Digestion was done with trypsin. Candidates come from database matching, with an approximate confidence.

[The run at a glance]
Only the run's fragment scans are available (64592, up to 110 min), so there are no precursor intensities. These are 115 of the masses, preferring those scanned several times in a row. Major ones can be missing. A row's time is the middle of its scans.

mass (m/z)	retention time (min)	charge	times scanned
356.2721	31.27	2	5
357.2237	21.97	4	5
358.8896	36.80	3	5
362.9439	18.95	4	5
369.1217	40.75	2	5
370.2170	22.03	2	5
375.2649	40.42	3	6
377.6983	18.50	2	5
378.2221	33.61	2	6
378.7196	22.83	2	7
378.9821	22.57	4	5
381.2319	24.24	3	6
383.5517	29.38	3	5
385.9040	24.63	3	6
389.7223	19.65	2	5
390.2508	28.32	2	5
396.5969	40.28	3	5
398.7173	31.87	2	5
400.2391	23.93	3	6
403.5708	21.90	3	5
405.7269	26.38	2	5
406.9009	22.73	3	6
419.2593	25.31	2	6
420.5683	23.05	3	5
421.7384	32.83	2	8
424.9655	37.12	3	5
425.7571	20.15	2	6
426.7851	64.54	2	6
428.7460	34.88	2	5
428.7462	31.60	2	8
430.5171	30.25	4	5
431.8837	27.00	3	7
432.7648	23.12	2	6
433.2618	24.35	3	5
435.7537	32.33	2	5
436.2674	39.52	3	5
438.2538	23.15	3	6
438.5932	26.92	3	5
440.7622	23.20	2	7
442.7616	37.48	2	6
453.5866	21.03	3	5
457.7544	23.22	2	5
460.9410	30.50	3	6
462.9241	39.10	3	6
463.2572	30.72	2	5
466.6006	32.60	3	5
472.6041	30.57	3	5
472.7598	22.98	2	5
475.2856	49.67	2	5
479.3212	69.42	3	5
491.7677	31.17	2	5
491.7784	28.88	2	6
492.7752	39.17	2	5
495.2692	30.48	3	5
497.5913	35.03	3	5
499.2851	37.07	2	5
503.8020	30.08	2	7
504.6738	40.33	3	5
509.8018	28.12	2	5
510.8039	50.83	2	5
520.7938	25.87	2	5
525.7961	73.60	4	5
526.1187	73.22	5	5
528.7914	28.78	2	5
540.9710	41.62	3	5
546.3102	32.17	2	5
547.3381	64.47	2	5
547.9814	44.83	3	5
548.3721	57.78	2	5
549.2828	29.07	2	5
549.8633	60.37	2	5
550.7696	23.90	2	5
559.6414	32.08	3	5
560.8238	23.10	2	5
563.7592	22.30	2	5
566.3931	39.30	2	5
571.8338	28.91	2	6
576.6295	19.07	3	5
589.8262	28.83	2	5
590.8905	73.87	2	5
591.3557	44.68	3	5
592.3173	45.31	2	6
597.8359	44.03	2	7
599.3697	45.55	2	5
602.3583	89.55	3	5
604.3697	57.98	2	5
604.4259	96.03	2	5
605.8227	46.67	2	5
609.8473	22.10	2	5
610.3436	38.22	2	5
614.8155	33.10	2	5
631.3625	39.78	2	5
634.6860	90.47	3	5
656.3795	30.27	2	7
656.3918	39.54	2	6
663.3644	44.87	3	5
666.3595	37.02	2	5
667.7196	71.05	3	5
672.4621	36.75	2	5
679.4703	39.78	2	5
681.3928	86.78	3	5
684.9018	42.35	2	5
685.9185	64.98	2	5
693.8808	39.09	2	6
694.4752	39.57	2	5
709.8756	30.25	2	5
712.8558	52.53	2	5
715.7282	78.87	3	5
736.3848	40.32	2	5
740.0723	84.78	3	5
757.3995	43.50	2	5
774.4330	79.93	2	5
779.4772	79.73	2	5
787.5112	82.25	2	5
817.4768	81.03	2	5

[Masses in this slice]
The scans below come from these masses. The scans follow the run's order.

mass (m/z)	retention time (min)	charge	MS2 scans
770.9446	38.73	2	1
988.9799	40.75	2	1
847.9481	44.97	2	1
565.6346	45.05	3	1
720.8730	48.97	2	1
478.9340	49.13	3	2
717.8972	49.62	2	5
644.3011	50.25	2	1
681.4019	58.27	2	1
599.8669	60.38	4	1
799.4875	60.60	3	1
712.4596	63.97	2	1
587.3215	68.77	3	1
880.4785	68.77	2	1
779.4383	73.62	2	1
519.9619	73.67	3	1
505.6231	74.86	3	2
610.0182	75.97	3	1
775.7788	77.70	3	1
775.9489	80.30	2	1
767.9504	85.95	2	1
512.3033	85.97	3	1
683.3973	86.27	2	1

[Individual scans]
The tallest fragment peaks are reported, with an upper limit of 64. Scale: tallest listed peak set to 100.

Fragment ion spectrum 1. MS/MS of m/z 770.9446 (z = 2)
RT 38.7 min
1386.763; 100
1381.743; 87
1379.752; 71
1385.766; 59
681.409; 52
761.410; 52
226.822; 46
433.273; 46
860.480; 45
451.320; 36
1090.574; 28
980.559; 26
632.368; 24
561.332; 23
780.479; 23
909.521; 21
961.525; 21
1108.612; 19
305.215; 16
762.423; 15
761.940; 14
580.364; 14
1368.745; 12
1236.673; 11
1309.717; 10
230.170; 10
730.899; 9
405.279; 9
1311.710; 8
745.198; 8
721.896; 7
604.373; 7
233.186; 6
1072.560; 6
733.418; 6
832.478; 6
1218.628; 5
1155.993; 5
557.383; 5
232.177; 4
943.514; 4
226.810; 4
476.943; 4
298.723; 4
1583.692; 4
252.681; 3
Annotated peaks: 305.215 -> intact tag | 405.279 -> a1 | 433.273 -> b1 | 451.320 -> y1 | 561.332 -> b2 | 580.364 -> y2 | 604.373 -> a3 | 632.368 -> b3 | 681.409 -> y3 | 733.418 -> a4 | 761.410 -> b4 | 761.940 -> prec-H2O²⁺ | 780.479 -> y4 | 860.480 -> b5 | 909.521 -> y5 | 943.514 -> b6-H2O | 961.525 -> b6 | 980.559 -> y6 | 1072.560 -> b7-H2O | 1090.574 -> b7 | 1108.612 -> y7
Proposed peptide: [+304.2071]-QQAEVTEK[+304.2071]
Chance of being right: 99%

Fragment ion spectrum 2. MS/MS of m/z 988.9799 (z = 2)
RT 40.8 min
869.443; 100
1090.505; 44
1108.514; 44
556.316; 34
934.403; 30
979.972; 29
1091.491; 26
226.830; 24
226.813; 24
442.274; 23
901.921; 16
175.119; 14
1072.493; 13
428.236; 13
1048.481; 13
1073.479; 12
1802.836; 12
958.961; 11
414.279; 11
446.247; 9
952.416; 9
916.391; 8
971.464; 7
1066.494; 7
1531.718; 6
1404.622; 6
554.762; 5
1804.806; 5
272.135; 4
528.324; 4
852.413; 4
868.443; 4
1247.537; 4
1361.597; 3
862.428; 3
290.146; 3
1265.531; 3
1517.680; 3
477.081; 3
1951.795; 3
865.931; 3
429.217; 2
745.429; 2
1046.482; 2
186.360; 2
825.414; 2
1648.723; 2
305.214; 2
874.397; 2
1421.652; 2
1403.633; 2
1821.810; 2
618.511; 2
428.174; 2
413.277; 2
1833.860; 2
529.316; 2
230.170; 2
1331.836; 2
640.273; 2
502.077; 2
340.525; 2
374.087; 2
Annotated peaks: 175.119 -> y1 | 272.135 -> y2-H2O | 290.146 -> y2 | 305.214 -> intact tag | 414.279 -> a1 | 428.174 -> internal NPTD | 428.236 -> y3-H2O | 429.217 -> y3-NH3 | 442.274 -> b1 | 446.247 -> y3 | 528.324 -> a2 | 554.762 -> y8²⁺ | 556.316 -> b2 | 852.413 -> b5-NH3 | 869.443 -> b5 | 901.921 -> b12²⁺ | 979.972 -> prec-H2O²⁺ | 1090.505 -> y8-H2O | 1091.491 -> y8-NH3 | 1108.514 -> y8 | 1403.633 -> y11-H2O | 1404.622 -> y11-NH3 | 1421.652 -> y11 | 1517.680 -> y12-H2O | 1531.718 -> b10 | 1802.836 -> b12
Proposed peptide: [+304.2071]-HNPTDPTWYDRDR
Chance of being right: 99%

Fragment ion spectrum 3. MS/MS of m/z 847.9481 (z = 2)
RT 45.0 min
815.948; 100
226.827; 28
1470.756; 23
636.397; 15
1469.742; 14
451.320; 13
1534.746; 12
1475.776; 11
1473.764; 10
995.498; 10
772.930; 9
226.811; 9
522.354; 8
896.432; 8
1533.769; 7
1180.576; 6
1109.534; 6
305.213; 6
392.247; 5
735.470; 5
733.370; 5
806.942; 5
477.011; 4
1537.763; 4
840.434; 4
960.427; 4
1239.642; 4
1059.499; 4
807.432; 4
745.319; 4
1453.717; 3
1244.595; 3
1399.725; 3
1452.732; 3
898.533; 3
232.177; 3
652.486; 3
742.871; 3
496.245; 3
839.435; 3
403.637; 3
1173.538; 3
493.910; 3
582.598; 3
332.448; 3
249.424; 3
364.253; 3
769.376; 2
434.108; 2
Annotated peaks: 305.213 -> intact tag | 364.253 -> a1 | 392.247 -> b1 | 451.320 -> y1 | 522.354 -> y2 | 636.397 -> y3 | 733.370 -> b4-CH4SO | 735.470 -> y4 | 815.948 -> prec-CH4SO²⁺ | 839.435 -> prec-NH3²⁺ | 896.432 -> b5-CH4SO | 898.533 -> y5 | 960.427 -> b5 | 995.498 -> b6-CH4SO | 1059.499 -> b6 | 1173.538 -> b7 | 1180.576 -> b8-CH4SO | 1244.595 -> b8
Proposed peptide: [+304.2071]-SM[+15.9949]EEYVNAK[+304.2071]
Chance of being right: 99%

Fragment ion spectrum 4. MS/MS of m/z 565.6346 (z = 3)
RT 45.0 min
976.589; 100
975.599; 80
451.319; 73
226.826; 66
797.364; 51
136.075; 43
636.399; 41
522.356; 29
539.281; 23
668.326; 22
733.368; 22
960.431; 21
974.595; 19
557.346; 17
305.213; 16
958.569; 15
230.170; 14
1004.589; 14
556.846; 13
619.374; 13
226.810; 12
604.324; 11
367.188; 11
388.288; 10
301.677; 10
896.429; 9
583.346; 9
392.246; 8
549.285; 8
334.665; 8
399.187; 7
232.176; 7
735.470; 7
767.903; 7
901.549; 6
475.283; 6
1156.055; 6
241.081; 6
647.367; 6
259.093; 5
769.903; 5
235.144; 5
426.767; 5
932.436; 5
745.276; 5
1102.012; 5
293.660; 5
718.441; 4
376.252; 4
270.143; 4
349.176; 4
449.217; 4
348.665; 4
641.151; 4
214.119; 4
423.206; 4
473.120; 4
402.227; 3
Same neutral mass as scan 3, at another charge and at about the same time. Shared peaks include that scan's b1, b5, y1, y2, y3 and y4.
Annotated peaks: 136.075 -> imm. Y | 305.213 -> intact tag | 392.246 -> b1 | 451.319 -> y1 | 475.283 -> b2-CH4SO | 522.356 -> y2 | 539.281 -> b2 | 604.324 -> b3-CH4SO | 619.374 -> y3-NH3 | 636.399 -> y3 | 668.326 -> b3 | 718.441 -> y4-NH3 | 733.368 -> b4-CH4SO | 735.470 -> y4 | 797.364 -> b4 | 896.429 -> b5-CH4SO | 932.436 -> a5 | 960.431 -> b5
Proposed peptide: [+304.2071]-SM[+15.9949]EEYVNAK[+304.2071]
Chance of being right: 99%

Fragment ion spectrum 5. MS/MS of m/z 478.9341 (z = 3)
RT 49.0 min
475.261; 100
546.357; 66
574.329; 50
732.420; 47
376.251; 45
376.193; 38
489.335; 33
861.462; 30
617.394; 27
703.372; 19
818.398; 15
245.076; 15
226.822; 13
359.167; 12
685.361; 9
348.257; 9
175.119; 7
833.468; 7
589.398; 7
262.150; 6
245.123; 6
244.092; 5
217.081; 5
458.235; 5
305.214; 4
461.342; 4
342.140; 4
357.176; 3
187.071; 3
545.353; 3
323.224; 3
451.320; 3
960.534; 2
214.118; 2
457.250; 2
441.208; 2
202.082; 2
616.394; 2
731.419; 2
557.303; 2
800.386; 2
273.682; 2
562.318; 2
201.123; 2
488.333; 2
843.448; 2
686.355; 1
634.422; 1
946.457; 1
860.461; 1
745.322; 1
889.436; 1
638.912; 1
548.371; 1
Annotated peaks: 175.119 -> y1 | 187.071 -> internal AD | 202.082 -> internal NS | 214.118 -> internal VN | 217.081 -> internal DE-CO | 244.092 -> internal GAD | 245.076 -> internal DE | 245.123 -> y2-NH3 | 262.150 -> y2 | 305.214 -> intact tag | 348.257 -> a1 | 357.176 -> internal LGAD | 359.167 -> y3-NH3 | 376.193 -> y3 | 376.251 -> b1 | 457.250 -> y4-H2O | 458.235 -> y4-NH3 | 461.342 -> a2 | 475.261 -> y4 | 489.335 -> b2 | 546.357 -> b3 | 557.303 -> y5-NH3 | 574.329 -> y5 | 589.398 -> a4 | 617.394 -> b4 | 685.361 -> y6-H2O | 703.372 -> y6 | 732.420 -> b5 | 800.386 -> y7-H2O | 818.398 -> y7 | 833.468 -> a6 | 843.448 -> b6-H2O | 861.462 -> b6 | 889.436 -> y8 | 946.457 -> y9 | 960.534 -> b7
Proposed peptide: [+304.2071]-ALGADEVVNSR
Chance of being right: 99%

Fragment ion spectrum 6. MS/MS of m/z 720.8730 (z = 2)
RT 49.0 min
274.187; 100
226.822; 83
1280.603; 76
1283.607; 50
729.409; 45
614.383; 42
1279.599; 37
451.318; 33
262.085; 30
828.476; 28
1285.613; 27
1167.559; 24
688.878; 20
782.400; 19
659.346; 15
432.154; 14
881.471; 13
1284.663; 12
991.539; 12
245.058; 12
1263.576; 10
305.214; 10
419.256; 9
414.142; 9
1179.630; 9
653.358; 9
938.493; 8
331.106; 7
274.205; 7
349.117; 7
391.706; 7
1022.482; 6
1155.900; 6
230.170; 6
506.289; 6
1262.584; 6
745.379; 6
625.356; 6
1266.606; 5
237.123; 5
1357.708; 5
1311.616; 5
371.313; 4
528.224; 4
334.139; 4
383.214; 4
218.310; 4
Annotated peaks: 274.187 -> y2 | 305.214 -> intact tag | 419.256 -> b1 | 506.289 -> b2 | 625.356 -> a3 | 653.358 -> b3 | 659.346 -> y6 | 782.400 -> b4 | 881.471 -> b5 | 938.493 -> b6 | 1022.482 -> y9 | 1167.559 -> b8
Proposed peptide: [+304.2071]-NSFEVGNDVR
Chance of being right: 99%

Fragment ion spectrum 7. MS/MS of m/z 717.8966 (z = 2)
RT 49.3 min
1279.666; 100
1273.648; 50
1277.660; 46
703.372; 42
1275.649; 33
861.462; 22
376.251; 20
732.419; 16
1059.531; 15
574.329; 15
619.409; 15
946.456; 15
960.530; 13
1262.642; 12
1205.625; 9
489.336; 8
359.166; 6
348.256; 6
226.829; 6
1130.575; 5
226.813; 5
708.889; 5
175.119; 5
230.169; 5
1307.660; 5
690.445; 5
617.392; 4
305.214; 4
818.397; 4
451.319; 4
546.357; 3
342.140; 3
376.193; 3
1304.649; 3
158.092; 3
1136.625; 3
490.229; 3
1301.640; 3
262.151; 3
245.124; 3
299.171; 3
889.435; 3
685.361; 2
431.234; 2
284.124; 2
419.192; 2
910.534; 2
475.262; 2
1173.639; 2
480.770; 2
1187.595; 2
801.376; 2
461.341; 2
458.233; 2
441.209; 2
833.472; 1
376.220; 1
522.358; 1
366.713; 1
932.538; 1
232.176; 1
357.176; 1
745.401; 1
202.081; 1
Same neutral mass as scan 5, at another charge and at about the same time. The peaks in common include scan 5's y2, y3, y4, y5, y6, y7, y8 and y9.
Annotated peaks: 158.092 -> y1-NH3 | 175.119 -> y1 | 245.124 -> y2-NH3 | 262.151 -> y2 | 305.214 -> intact tag | 348.256 -> a1 | 357.176 -> internal LGAD | 359.166 -> y3-NH3 | 376.193 -> y3 | 376.251 -> b1 | 458.233 -> y4-NH3 | 461.341 -> a2 | 475.262 -> y4 | 489.336 -> b2 | 546.357 -> b3 | 574.329 -> y5 | 617.392 -> b4 | 685.361 -> y6-H2O | 703.372 -> y6 | 708.889 -> prec-H2O²⁺ | 732.419 -> b5 | 801.376 -> y7-NH3 | 818.397 -> y7 | 833.472 -> a6 | 861.462 -> b6 | 889.435 -> y8 | 932.538 -> a7 | 946.456 -> y9 | 960.530 -> b7 | 1059.531 -> y10 | 1173.639 -> b9
Proposed peptide: [+304.2071]-ALGADEVVNSR
Chance of being right: 99%

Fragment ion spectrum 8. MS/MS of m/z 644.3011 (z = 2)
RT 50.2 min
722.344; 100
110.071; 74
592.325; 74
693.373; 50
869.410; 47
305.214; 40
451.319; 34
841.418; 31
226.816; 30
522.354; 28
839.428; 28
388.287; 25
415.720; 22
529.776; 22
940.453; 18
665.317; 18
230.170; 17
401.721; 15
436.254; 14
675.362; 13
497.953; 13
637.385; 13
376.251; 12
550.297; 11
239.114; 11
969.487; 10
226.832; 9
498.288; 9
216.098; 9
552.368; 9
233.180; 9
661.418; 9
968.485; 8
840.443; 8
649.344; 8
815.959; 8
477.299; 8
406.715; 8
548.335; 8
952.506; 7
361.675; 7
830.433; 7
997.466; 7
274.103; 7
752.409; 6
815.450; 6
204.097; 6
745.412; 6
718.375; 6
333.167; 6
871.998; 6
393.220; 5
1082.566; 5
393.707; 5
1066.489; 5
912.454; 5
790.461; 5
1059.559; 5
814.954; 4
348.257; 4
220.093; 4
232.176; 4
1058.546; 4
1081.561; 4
Annotated peaks: 204.097 -> y2 | 216.098 -> internal AGS | 274.103 -> y3-NH3 | 305.214 -> intact tag | 436.254 -> b1 | 550.297 -> b2 | 665.317 -> b3 | 722.344 -> b4 | 841.418 -> a5 | 869.410 -> b5 | 912.454 -> a6 | 940.453 -> b6 | 997.466 -> b7 | 1066.489 -> b8-H2O
Proposed peptide: [+304.2071]-MNDGFAGSQG
Chance of being right: 99%
Likely also present: [+304.2071]-ATDTHLDK[+304.2071]IESDDAK[+304.2071] (4+), giving 451.319 -> y1 | 477.299 -> b2 | 522.354 -> y2 | 592.325 -> b3 | 637.385 -> y3 | 693.373 -> b4 | 752.409 -> y4 | 830.433 -> b5 | 968.485 -> y6 | 1058.546 -> b7 | 1081.561 -> y7

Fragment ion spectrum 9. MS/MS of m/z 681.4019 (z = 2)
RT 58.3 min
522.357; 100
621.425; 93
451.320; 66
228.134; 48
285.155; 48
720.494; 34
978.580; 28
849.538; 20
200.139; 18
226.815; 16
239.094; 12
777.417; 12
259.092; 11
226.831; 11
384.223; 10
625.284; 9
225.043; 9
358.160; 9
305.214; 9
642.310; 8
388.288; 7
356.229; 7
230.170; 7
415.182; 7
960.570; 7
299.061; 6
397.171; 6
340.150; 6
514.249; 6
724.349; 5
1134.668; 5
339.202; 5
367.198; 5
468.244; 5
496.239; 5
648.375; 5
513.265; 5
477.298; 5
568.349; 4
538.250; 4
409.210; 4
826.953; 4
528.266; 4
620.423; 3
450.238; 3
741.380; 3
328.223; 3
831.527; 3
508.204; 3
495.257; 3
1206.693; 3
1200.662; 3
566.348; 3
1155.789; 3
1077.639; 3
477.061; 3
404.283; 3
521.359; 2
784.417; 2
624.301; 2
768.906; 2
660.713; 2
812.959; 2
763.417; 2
Annotated peaks: 200.139 -> a2 | 228.134 -> b2 | 259.092 -> internal EE | 285.155 -> b3 | 305.214 -> intact tag | 340.150 -> internal VEE-H2O | 356.229 -> a4 | 358.160 -> internal VEE | 367.198 -> b4-NH3 | 384.223 -> b4 | 415.182 -> internal GVEE | 451.320 -> y1 | 495.257 -> b5-H2O | 496.239 -> b5-NH3 | 513.265 -> b5 | 522.357 -> y2 | 621.425 -> y3 | 624.301 -> b6-H2O | 625.284 -> b6-NH3 | 642.310 -> b6 | 720.494 -> y4 | 724.349 -> b7-NH3 | 741.380 -> b7 | 831.527 -> y5-H2O | 849.538 -> y5 | 960.570 -> y6-H2O | 978.580 -> y6 | 1077.639 -> y7 | 1134.668 -> y8
Proposed peptide: NLGVEEVVAK[+304.2071]
Chance of being right: 99%

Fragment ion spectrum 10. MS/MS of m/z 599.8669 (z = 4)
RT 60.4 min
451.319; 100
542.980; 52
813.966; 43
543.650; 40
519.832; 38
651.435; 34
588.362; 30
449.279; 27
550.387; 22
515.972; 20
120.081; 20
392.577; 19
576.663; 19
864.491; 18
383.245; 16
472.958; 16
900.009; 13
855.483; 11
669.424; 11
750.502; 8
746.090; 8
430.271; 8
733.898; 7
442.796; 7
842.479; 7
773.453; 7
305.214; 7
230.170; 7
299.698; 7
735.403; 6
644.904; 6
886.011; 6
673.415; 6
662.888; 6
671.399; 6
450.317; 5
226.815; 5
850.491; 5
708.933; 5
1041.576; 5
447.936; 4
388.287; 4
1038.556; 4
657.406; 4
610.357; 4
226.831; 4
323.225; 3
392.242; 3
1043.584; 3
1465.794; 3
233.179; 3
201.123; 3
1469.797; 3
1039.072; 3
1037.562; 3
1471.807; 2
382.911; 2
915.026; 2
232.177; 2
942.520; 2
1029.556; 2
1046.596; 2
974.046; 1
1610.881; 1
Annotated peaks: 120.081 -> imm. F | 201.123 -> internal TV | 305.214 -> intact tag | 392.577 -> b5³⁺ | 430.271 -> b6³⁺ | 442.796 -> b2²⁺ | 449.279 -> b7³⁺ | 451.319 -> y1 | 472.958 -> b8³⁺ | 515.972 -> b9³⁺ | 519.832 -> b4²⁺ | 550.387 -> y2 | 588.362 -> b5²⁺ | 644.904 -> b6²⁺ | 651.435 -> y3 | 673.415 -> b7²⁺ | 708.933 -> b8²⁺ | 750.502 -> y4 | 773.453 -> b9²⁺ | 915.026 -> b12-H2O²⁺
Proposed peptide: [+304.2071]-K[+304.2071]FPGHLGAETVTVK[+304.2071]
Chance of being right: 99%

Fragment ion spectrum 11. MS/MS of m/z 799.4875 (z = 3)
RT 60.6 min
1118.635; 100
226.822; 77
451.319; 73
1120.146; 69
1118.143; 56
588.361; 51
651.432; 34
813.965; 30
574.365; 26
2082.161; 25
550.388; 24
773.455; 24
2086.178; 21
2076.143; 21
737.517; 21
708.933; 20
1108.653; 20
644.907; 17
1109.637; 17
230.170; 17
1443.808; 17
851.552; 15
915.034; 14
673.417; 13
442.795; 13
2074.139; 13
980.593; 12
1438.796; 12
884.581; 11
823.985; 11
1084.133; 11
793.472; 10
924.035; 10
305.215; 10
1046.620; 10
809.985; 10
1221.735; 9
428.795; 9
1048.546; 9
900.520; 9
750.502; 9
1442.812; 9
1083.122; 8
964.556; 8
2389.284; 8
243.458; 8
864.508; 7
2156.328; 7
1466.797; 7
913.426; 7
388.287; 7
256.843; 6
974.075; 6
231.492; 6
The same neutral mass as scan 10, at another charge and at about the same time. Shared peaks include scan 10's b6²⁺, b7²⁺, b8²⁺, b9²⁺, y1, y2, y3 and y4.
Annotated peaks: 305.215 -> intact tag | 442.795 -> b2²⁺ | 451.319 -> y1 | 550.388 -> y2 | 588.361 -> b5²⁺ | 644.907 -> b6²⁺ | 651.432 -> y3 | 673.417 -> b7²⁺ | 708.933 -> b8²⁺ | 737.517 -> b1 | 750.502 -> y4 | 773.455 -> b9²⁺ | 823.985 -> b10²⁺ | 851.552 -> y5 | 864.508 -> b11-H2O²⁺ | 884.581 -> b2 | 915.034 -> b12-H2O²⁺ | 924.035 -> b12²⁺ | 964.556 -> b13-H2O²⁺ | 980.593 -> y6 | 1108.653 -> y8 | 1221.735 -> y9
Proposed peptide: [+304.2071]-K[+304.2071]FPGHLGAETVTVK[+304.2071]
Chance of being right: 99%

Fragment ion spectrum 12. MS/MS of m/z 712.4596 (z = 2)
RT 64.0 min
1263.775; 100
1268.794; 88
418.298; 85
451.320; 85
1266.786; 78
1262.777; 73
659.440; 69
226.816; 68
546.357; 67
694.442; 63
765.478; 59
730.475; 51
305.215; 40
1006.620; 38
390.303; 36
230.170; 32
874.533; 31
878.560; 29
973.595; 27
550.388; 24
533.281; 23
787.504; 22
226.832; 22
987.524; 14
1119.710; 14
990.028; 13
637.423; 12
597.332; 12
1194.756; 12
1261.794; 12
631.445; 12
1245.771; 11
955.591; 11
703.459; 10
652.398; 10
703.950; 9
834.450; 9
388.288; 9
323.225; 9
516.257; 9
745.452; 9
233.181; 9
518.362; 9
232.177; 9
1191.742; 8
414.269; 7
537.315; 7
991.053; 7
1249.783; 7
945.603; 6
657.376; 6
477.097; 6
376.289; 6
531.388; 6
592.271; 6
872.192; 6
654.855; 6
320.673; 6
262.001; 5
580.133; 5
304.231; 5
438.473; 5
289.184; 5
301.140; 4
Annotated peaks: 305.215 -> intact tag | 390.303 -> a1 | 418.298 -> b1 | 451.320 -> y1 | 518.362 -> a2 | 546.357 -> b2 | 550.388 -> y2 | 631.445 -> a3 | 637.423 -> y3 | 659.440 -> b3 | 694.442 -> y4 | 703.459 -> prec-H2O²⁺ | 703.950 -> prec-NH3²⁺ | 730.475 -> b4 | 765.478 -> y5 | 787.504 -> b5 | 874.533 -> b6 | 878.560 -> y6 | 945.603 -> a7 | 955.591 -> b7-H2O | 973.595 -> b7 | 1006.620 -> y7
Proposed peptide: [+304.2071]-LQLAGSVK[+304.2071]
Chance of being right: 99%

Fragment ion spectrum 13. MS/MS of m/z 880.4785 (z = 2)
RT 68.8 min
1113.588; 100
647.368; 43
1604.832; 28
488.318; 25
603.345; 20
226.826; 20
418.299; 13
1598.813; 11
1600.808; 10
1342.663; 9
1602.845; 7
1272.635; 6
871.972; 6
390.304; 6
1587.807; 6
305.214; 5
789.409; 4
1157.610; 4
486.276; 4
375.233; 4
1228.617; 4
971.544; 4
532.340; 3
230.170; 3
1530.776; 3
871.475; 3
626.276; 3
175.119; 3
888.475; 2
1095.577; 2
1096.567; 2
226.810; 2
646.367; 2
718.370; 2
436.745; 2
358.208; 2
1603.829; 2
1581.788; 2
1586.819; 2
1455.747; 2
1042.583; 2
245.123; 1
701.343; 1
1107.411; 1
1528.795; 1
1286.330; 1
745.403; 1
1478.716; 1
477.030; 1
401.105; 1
Annotated peaks: 175.119 -> y1 | 245.123 -> y2-NH3 | 305.214 -> intact tag | 358.208 -> y3-NH3 | 375.233 -> y3 | 390.304 -> a1 | 418.299 -> b1 | 488.318 -> y4 | 532.340 -> b2 | 603.345 -> y5 | 626.276 -> internal PQVADD | 647.368 -> b3 | 701.343 -> y6-NH3 | 718.370 -> y6 | 789.409 -> y7 | 871.475 -> prec-H2O²⁺ | 871.972 -> prec-NH3²⁺ | 888.475 -> y8 | 971.544 -> b6 | 1042.583 -> b7 | 1095.577 -> y10-H2O | 1096.567 -> y10-NH3 | 1113.588 -> y10 | 1157.610 -> b8 | 1228.617 -> y11 | 1272.635 -> b9 | 1342.663 -> y12
Proposed peptide: [+304.2071]-INDPQVADDILSR
Chance of being right: 99%

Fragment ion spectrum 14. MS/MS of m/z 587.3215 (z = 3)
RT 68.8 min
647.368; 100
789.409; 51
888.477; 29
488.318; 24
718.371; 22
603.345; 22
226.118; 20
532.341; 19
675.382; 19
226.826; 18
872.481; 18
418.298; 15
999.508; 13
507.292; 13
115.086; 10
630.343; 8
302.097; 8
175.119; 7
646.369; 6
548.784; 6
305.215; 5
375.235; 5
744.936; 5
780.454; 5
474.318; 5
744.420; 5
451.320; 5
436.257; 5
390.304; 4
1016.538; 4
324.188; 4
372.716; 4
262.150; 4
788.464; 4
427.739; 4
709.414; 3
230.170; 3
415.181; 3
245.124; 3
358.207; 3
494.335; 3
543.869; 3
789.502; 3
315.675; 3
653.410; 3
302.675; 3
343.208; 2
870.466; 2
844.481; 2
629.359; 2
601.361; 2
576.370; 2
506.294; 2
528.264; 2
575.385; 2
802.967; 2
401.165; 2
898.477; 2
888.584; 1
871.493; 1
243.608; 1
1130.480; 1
The same neutral mass as scan 13, in a different charge state and at about the same time. Recurring here: scan 13's b3, y1, y3, y4, y5, y6, y7 and y8.
Annotated peaks: 175.119 -> y1 | 226.118 -> internal PQ | 245.124 -> y2-NH3 | 262.150 -> y2 | 302.097 -> internal ADD | 305.215 -> intact tag | 358.207 -> y3-NH3 | 375.235 -> y3 | 390.304 -> a1 | 401.165 -> internal VADD | 415.181 -> internal ADDI | 418.298 -> b1 | 488.318 -> y4 | 532.341 -> b2 | 548.784 -> y10-NH3²⁺ | 603.345 -> y5 | 629.359 -> b3-H2O | 630.343 -> b3-NH3 | 647.368 -> b3 | 718.371 -> y6 | 744.420 -> b4 | 789.409 -> y7 | 844.481 -> a5 | 870.466 -> y8-H2O | 872.481 -> b5 | 888.477 -> y8 | 999.508 -> y9-NH3 | 1016.538 -> y9
Proposed peptide: [+304.2071]-INDPQVADDILSR
Chance of being right: 99%

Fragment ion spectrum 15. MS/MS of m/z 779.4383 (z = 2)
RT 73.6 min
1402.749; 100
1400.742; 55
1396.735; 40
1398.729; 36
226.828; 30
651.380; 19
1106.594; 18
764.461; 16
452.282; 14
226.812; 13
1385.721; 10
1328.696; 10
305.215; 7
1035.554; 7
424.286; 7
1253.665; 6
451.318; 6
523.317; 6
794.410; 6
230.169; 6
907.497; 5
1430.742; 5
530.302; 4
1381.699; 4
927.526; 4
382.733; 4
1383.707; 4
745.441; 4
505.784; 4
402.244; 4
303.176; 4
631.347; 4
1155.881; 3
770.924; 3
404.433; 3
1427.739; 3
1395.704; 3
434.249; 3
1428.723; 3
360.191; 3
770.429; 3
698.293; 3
Annotated peaks: 303.176 -> y3 | 305.215 -> intact tag | 402.244 -> y4 | 424.286 -> a1 | 452.282 -> b1 | 523.317 -> b2 | 530.302 -> y5 | 631.347 -> y6 | 651.380 -> b3 | 764.461 -> b4 | 770.429 -> prec-H2O²⁺ | 770.924 -> prec-NH3²⁺ | 794.410 -> y7 | 907.497 -> y8 | 927.526 -> b5 | 1035.554 -> y9 | 1106.594 -> y10
Proposed peptide: [+304.2071]-FAQLYTQVAGR
Chance of being right: 99%

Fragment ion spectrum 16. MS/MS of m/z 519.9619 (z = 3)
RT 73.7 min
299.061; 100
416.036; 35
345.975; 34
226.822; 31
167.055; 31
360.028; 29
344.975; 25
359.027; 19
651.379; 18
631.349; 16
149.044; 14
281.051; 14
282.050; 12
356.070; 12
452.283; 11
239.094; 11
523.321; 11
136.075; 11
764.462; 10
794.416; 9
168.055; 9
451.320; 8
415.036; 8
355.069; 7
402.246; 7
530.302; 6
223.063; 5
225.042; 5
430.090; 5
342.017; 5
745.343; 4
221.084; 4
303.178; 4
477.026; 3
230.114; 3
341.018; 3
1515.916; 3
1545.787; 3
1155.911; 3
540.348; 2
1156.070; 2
The same neutral mass as scan 15, in a different charge state and at about the same time. The peaks in common include that scan's b2, b3, b4, y3, y4, y5, y6 and y7.
Annotated peaks: 136.075 -> imm. Y | 303.178 -> y3 | 402.246 -> y4 | 452.283 -> b1 | 523.321 -> b2 | 530.302 -> y5 | 631.349 -> y6 | 651.379 -> b3 | 764.462 -> b4 | 794.416 -> y7
Proposed peptide: [+304.2071]-FAQLYTQVAGR
Chance of being right: 99%

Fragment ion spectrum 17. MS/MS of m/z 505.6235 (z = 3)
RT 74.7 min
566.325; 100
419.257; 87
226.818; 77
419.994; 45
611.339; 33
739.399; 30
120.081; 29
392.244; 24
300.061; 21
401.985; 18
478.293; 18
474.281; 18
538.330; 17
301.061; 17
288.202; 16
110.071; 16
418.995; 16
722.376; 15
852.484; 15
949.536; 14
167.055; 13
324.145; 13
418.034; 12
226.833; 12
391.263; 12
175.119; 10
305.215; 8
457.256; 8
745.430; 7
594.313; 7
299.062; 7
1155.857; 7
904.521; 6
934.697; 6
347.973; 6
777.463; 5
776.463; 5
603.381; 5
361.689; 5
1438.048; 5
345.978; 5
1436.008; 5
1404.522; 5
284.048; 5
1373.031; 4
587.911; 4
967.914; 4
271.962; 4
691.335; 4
Annotated peaks: 110.071 -> imm. H | 120.081 -> imm. F | 175.119 -> y1 | 288.202 -> y2 | 305.215 -> intact tag | 324.145 -> internal HW | 361.689 -> y5-NH3²⁺ | 391.263 -> a1 | 419.257 -> b1 | 457.256 -> y3-NH3 | 474.281 -> y3 | 538.330 -> a2 | 566.325 -> b2 | 594.313 -> y4-NH3 | 611.339 -> y4 | 722.376 -> y5-NH3 | 739.399 -> y5 | 776.463 -> b4 | 777.463 -> b4+i | 852.484 -> y6 | 904.521 -> b5 | 949.536 -> y7
Proposed peptide: [+304.2071]-NFPLQHWLR
Chance of being right: 99%

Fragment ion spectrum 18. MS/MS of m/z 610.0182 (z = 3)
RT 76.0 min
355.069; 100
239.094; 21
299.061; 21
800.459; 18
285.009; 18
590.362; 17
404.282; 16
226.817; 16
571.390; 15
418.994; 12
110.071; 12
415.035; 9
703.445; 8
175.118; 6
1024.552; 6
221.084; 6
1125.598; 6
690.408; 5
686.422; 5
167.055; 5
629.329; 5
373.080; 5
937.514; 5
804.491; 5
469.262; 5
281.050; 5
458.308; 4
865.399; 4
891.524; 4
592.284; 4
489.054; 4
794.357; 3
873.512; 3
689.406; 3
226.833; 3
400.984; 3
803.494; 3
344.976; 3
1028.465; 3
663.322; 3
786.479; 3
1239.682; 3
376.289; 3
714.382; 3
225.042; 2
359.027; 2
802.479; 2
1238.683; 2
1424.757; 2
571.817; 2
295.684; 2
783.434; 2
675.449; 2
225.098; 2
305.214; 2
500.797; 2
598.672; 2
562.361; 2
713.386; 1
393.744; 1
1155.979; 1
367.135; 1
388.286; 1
Annotated peaks: 110.071 -> imm. H | 175.118 -> y1 | 305.214 -> intact tag | 367.135 -> internal HND | 376.289 -> a1 | 404.282 -> b1 | 458.308 -> y4 | 469.262 -> y8²⁺ | 562.361 -> a2 | 571.390 -> y5 | 571.817 -> b7²⁺ | 590.362 -> b2 | 629.329 -> b8²⁺ | 675.449 -> a3 | 686.422 -> y6 | 703.445 -> b3 | 714.382 -> b10²⁺ | 783.434 -> y7-NH3 | 786.479 -> b4-H2O | 800.459 -> y7 | 804.491 -> b4 | 873.512 -> b5-H2O | 891.524 -> b5 | 937.514 -> y8 | 1024.552 -> y9 | 1125.598 -> y10 | 1238.683 -> y11 | 1239.682 -> y11+i | 1424.757 -> y12
Proposed peptide: [+304.2071]-VWLTSHNDLGIIR
Chance of being right: 99%
Likely also present: [+304.2071]-LGSQIYAMAGMQTR (3+), giving 592.284 -> y5 | 663.322 -> y6 | 690.408 -> b4 | 803.494 -> b5 | 865.399 -> y8 | 1028.465 -> y9

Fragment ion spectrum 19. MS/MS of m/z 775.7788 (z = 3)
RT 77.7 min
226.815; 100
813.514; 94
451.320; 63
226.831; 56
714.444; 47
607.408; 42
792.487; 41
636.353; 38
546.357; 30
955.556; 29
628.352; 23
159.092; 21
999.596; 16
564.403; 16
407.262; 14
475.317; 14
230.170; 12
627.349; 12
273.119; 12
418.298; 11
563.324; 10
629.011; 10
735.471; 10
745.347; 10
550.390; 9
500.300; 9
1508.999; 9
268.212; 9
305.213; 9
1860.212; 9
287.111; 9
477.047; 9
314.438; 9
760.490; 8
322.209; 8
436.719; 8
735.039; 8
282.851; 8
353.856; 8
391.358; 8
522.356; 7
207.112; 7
Annotated peaks: 159.092 -> imm. W | 273.119 -> internal SQG | 305.213 -> intact tag | 418.298 -> b1 | 451.320 -> y1 | 475.317 -> b2 | 546.357 -> b3 | 550.390 -> y2 | 607.408 -> y3 | 714.444 -> b5 | 735.471 -> y4 | 792.487 -> y5 | 813.514 -> b6 | 955.556 -> y6 | 999.596 -> b7
Proposed peptide: [+304.2071]-IGAPAVWSQGVYGQGVK[+304.2071]
Chance of being right: 99%

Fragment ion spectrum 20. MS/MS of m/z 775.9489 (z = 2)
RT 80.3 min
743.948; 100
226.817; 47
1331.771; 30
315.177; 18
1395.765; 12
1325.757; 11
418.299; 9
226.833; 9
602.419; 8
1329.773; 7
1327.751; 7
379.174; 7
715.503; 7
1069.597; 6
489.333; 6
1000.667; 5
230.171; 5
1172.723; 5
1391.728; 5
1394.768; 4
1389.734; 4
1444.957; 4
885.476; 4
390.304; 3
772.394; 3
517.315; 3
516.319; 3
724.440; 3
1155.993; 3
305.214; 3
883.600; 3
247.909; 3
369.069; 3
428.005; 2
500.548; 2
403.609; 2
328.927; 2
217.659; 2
Annotated peaks: 305.214 -> intact tag | 315.177 -> y3-CH4SO | 379.174 -> y3 | 390.304 -> a1 | 418.299 -> b1 | 489.333 -> b2 | 602.419 -> b3 | 715.503 -> b4 | 743.948 -> prec-CH4SO²⁺ | 772.394 -> y8-CH4SO | 883.600 -> b6-H2O | 885.476 -> y9-CH4SO | 1000.667 -> b7 | 1069.597 -> y11-CH4SO | 1172.723 -> b9
Proposed peptide: [+304.2071]-LAIISVVGDGM[+15.9949]R
Chance of being right: 90%

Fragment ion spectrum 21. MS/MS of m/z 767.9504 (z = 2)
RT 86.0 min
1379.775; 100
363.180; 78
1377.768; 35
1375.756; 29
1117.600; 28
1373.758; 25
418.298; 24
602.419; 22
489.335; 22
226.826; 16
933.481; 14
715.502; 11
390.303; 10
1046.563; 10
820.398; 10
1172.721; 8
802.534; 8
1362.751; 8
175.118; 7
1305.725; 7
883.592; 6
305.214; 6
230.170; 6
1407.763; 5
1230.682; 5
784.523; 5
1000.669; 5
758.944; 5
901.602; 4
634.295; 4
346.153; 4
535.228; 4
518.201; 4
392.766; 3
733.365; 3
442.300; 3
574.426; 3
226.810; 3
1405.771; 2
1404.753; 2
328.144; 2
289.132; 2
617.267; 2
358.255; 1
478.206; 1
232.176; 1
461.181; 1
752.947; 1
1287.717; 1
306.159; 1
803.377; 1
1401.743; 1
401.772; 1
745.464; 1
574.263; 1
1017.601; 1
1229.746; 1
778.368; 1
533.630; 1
Against scan 20, the neutral mass is about 16.00 Da lighter. The peaks in common include that scan's b1, b2, b3, b4, b7 and b9. Shifted by that mass: scan 20's y3 to 363.180.
Annotated peaks: 175.118 -> y1 | 289.132 -> y2-NH3 | 305.214 -> intact tag | 306.159 -> y2 | 346.153 -> y3-NH3 | 363.180 -> y3 | 390.303 -> a1 | 418.298 -> b1 | 461.181 -> y4-NH3 | 478.206 -> y4 | 489.335 -> b2 | 518.201 -> y5-NH3 | 535.228 -> y5 | 574.426 -> a3 | 602.419 -> b3 | 617.267 -> y6-NH3 | 634.295 -> y6 | 715.502 -> b4 | 733.365 -> y7 | 758.944 -> prec-H2O²⁺ | 784.523 -> b5-H2O | 802.534 -> b5 | 803.377 -> y8-NH3 | 820.398 -> y8 | 883.592 -> b6-H2O | 901.602 -> b6 | 933.481 -> y9 | 1000.669 -> b7 | 1046.563 -> y10 | 1117.600 -> y11 | 1172.721 -> b9 | 1229.746 -> b10
Proposed peptide: [+304.2071]-LAIISVVGDGMR
Chance of being right: 99%

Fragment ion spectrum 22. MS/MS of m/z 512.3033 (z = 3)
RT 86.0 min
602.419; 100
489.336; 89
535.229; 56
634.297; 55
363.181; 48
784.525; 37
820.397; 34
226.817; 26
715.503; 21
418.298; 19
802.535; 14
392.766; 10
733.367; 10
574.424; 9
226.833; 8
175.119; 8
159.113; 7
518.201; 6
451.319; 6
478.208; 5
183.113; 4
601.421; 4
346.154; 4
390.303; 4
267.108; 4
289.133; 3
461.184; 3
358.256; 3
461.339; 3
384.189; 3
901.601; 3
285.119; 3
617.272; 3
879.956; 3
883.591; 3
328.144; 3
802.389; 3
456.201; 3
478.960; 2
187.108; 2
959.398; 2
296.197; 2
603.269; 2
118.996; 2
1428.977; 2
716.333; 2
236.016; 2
Same neutral mass as scan 21, in a different charge state and at about the same time. Shared peaks include scan 21's b6, y1, y3, y4, y5, y6, y7 and y8.
Annotated peaks: 159.113 -> internal SV-CO | 175.119 -> y1 | 187.108 -> internal SV | 289.133 -> y2-NH3 | 346.154 -> y3-NH3 | 363.181 -> y3 | 390.303 -> a1 | 418.298 -> b1 | 461.184 -> y4-NH3 | 461.339 -> a2 | 478.208 -> y4 | 489.336 -> b2 | 518.201 -> y5-NH3 | 535.229 -> y5 | 574.424 -> a3 | 602.419 -> b3 | 617.272 -> y6-NH3 | 634.297 -> y6 | 715.503 -> b4 | 716.333 -> y7-NH3 | 733.367 -> y7 | 784.525 -> b5-H2O | 802.389 -> y8-H2O | 802.535 -> b5 | 820.397 -> y8 | 883.591 -> b6-H2O | 901.601 -> b6
Proposed peptide: [+304.2071]-LAIISVVGDGMR
Chance of being right: 99%

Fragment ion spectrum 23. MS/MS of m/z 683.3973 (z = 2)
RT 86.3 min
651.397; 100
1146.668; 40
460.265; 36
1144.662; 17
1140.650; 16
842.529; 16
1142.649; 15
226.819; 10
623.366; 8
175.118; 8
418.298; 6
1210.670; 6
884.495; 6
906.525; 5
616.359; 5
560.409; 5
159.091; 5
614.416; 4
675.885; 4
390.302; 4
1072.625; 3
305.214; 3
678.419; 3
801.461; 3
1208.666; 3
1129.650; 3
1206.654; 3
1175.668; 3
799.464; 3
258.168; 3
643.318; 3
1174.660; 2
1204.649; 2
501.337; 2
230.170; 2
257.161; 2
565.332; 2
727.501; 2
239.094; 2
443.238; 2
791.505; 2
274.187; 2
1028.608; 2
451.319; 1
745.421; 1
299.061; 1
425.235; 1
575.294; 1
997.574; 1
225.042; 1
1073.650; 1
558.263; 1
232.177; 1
Annotated peaks: 159.091 -> imm. W | 175.118 -> y1 | 257.161 -> y2-NH3 | 274.187 -> y2 | 305.214 -> intact tag | 390.302 -> a1 | 418.298 -> b1 | 443.238 -> y3-NH3 | 460.265 -> y3 | 501.337 -> b2-CH4SO | 558.263 -> y4-NH3 | 565.332 -> b2 | 575.294 -> y4 | 614.416 -> b3-CH4SO | 651.397 -> prec-CH4SO²⁺ | 678.419 -> b3 | 727.501 -> b4-CH4SO | 791.505 -> b4 | 801.461 -> y6 | 842.529 -> b5-CH4SO | 884.495 -> y7-CH4SO | 906.525 -> b5 | 1028.608 -> b6-CH4SO
Proposed peptide: [+304.2071]-LM[+15.9949]IIDWVR
Chance of being right: 99%

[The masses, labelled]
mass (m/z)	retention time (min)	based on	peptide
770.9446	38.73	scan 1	[+304.2071]-QQAEVTEK[+304.2071]
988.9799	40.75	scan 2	[+304.2071]-HNPTDPTWYDRDR
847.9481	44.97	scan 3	[+304.2071]-SM[+15.9949]EEYVNAK[+304.2071]
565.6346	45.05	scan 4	[+304.2071]-SM[+15.9949]EEYVNAK[+304.2071]
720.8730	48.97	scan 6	[+304.2071]-NSFEVGNDVR
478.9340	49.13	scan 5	[+304.2071]-ALGADEVVNSR
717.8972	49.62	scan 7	[+304.2071]-ALGADEVVNSR
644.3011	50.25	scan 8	[+304.2071]-MNDGFAGSQG
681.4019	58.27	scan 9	NLGVEEVVAK[+304.2071]
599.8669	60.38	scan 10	[+304.2071]-K[+304.2071]FPGHLGAETVTVK[+304.2071]
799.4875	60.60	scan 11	[+304.2071]-K[+304.2071]FPGHLGAETVTVK[+304.2071]
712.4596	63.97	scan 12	[+304.2071]-LQLAGSVK[+304.2071]
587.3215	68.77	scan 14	[+304.2071]-INDPQVADDILSR
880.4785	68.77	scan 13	[+304.2071]-INDPQVADDILSR
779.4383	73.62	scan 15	[+304.2071]-FAQLYTQVAGR
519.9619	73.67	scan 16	[+304.2071]-FAQLYTQVAGR
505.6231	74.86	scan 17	[+304.2071]-NFPLQHWLR
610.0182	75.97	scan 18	[+304.2071]-VWLTSHNDLGIIR
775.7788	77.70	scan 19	[+304.2071]-IGAPAVWSQGVYGQGVK[+304.2071]
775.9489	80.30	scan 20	[+304.2071]-LAIISVVGDGM[+15.9949]R
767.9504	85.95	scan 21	[+304.2071]-LAIISVVGDGMR
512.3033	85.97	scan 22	[+304.2071]-LAIISVVGDGMR
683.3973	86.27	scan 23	[+304.2071]-LM[+15.9949]IIDWVR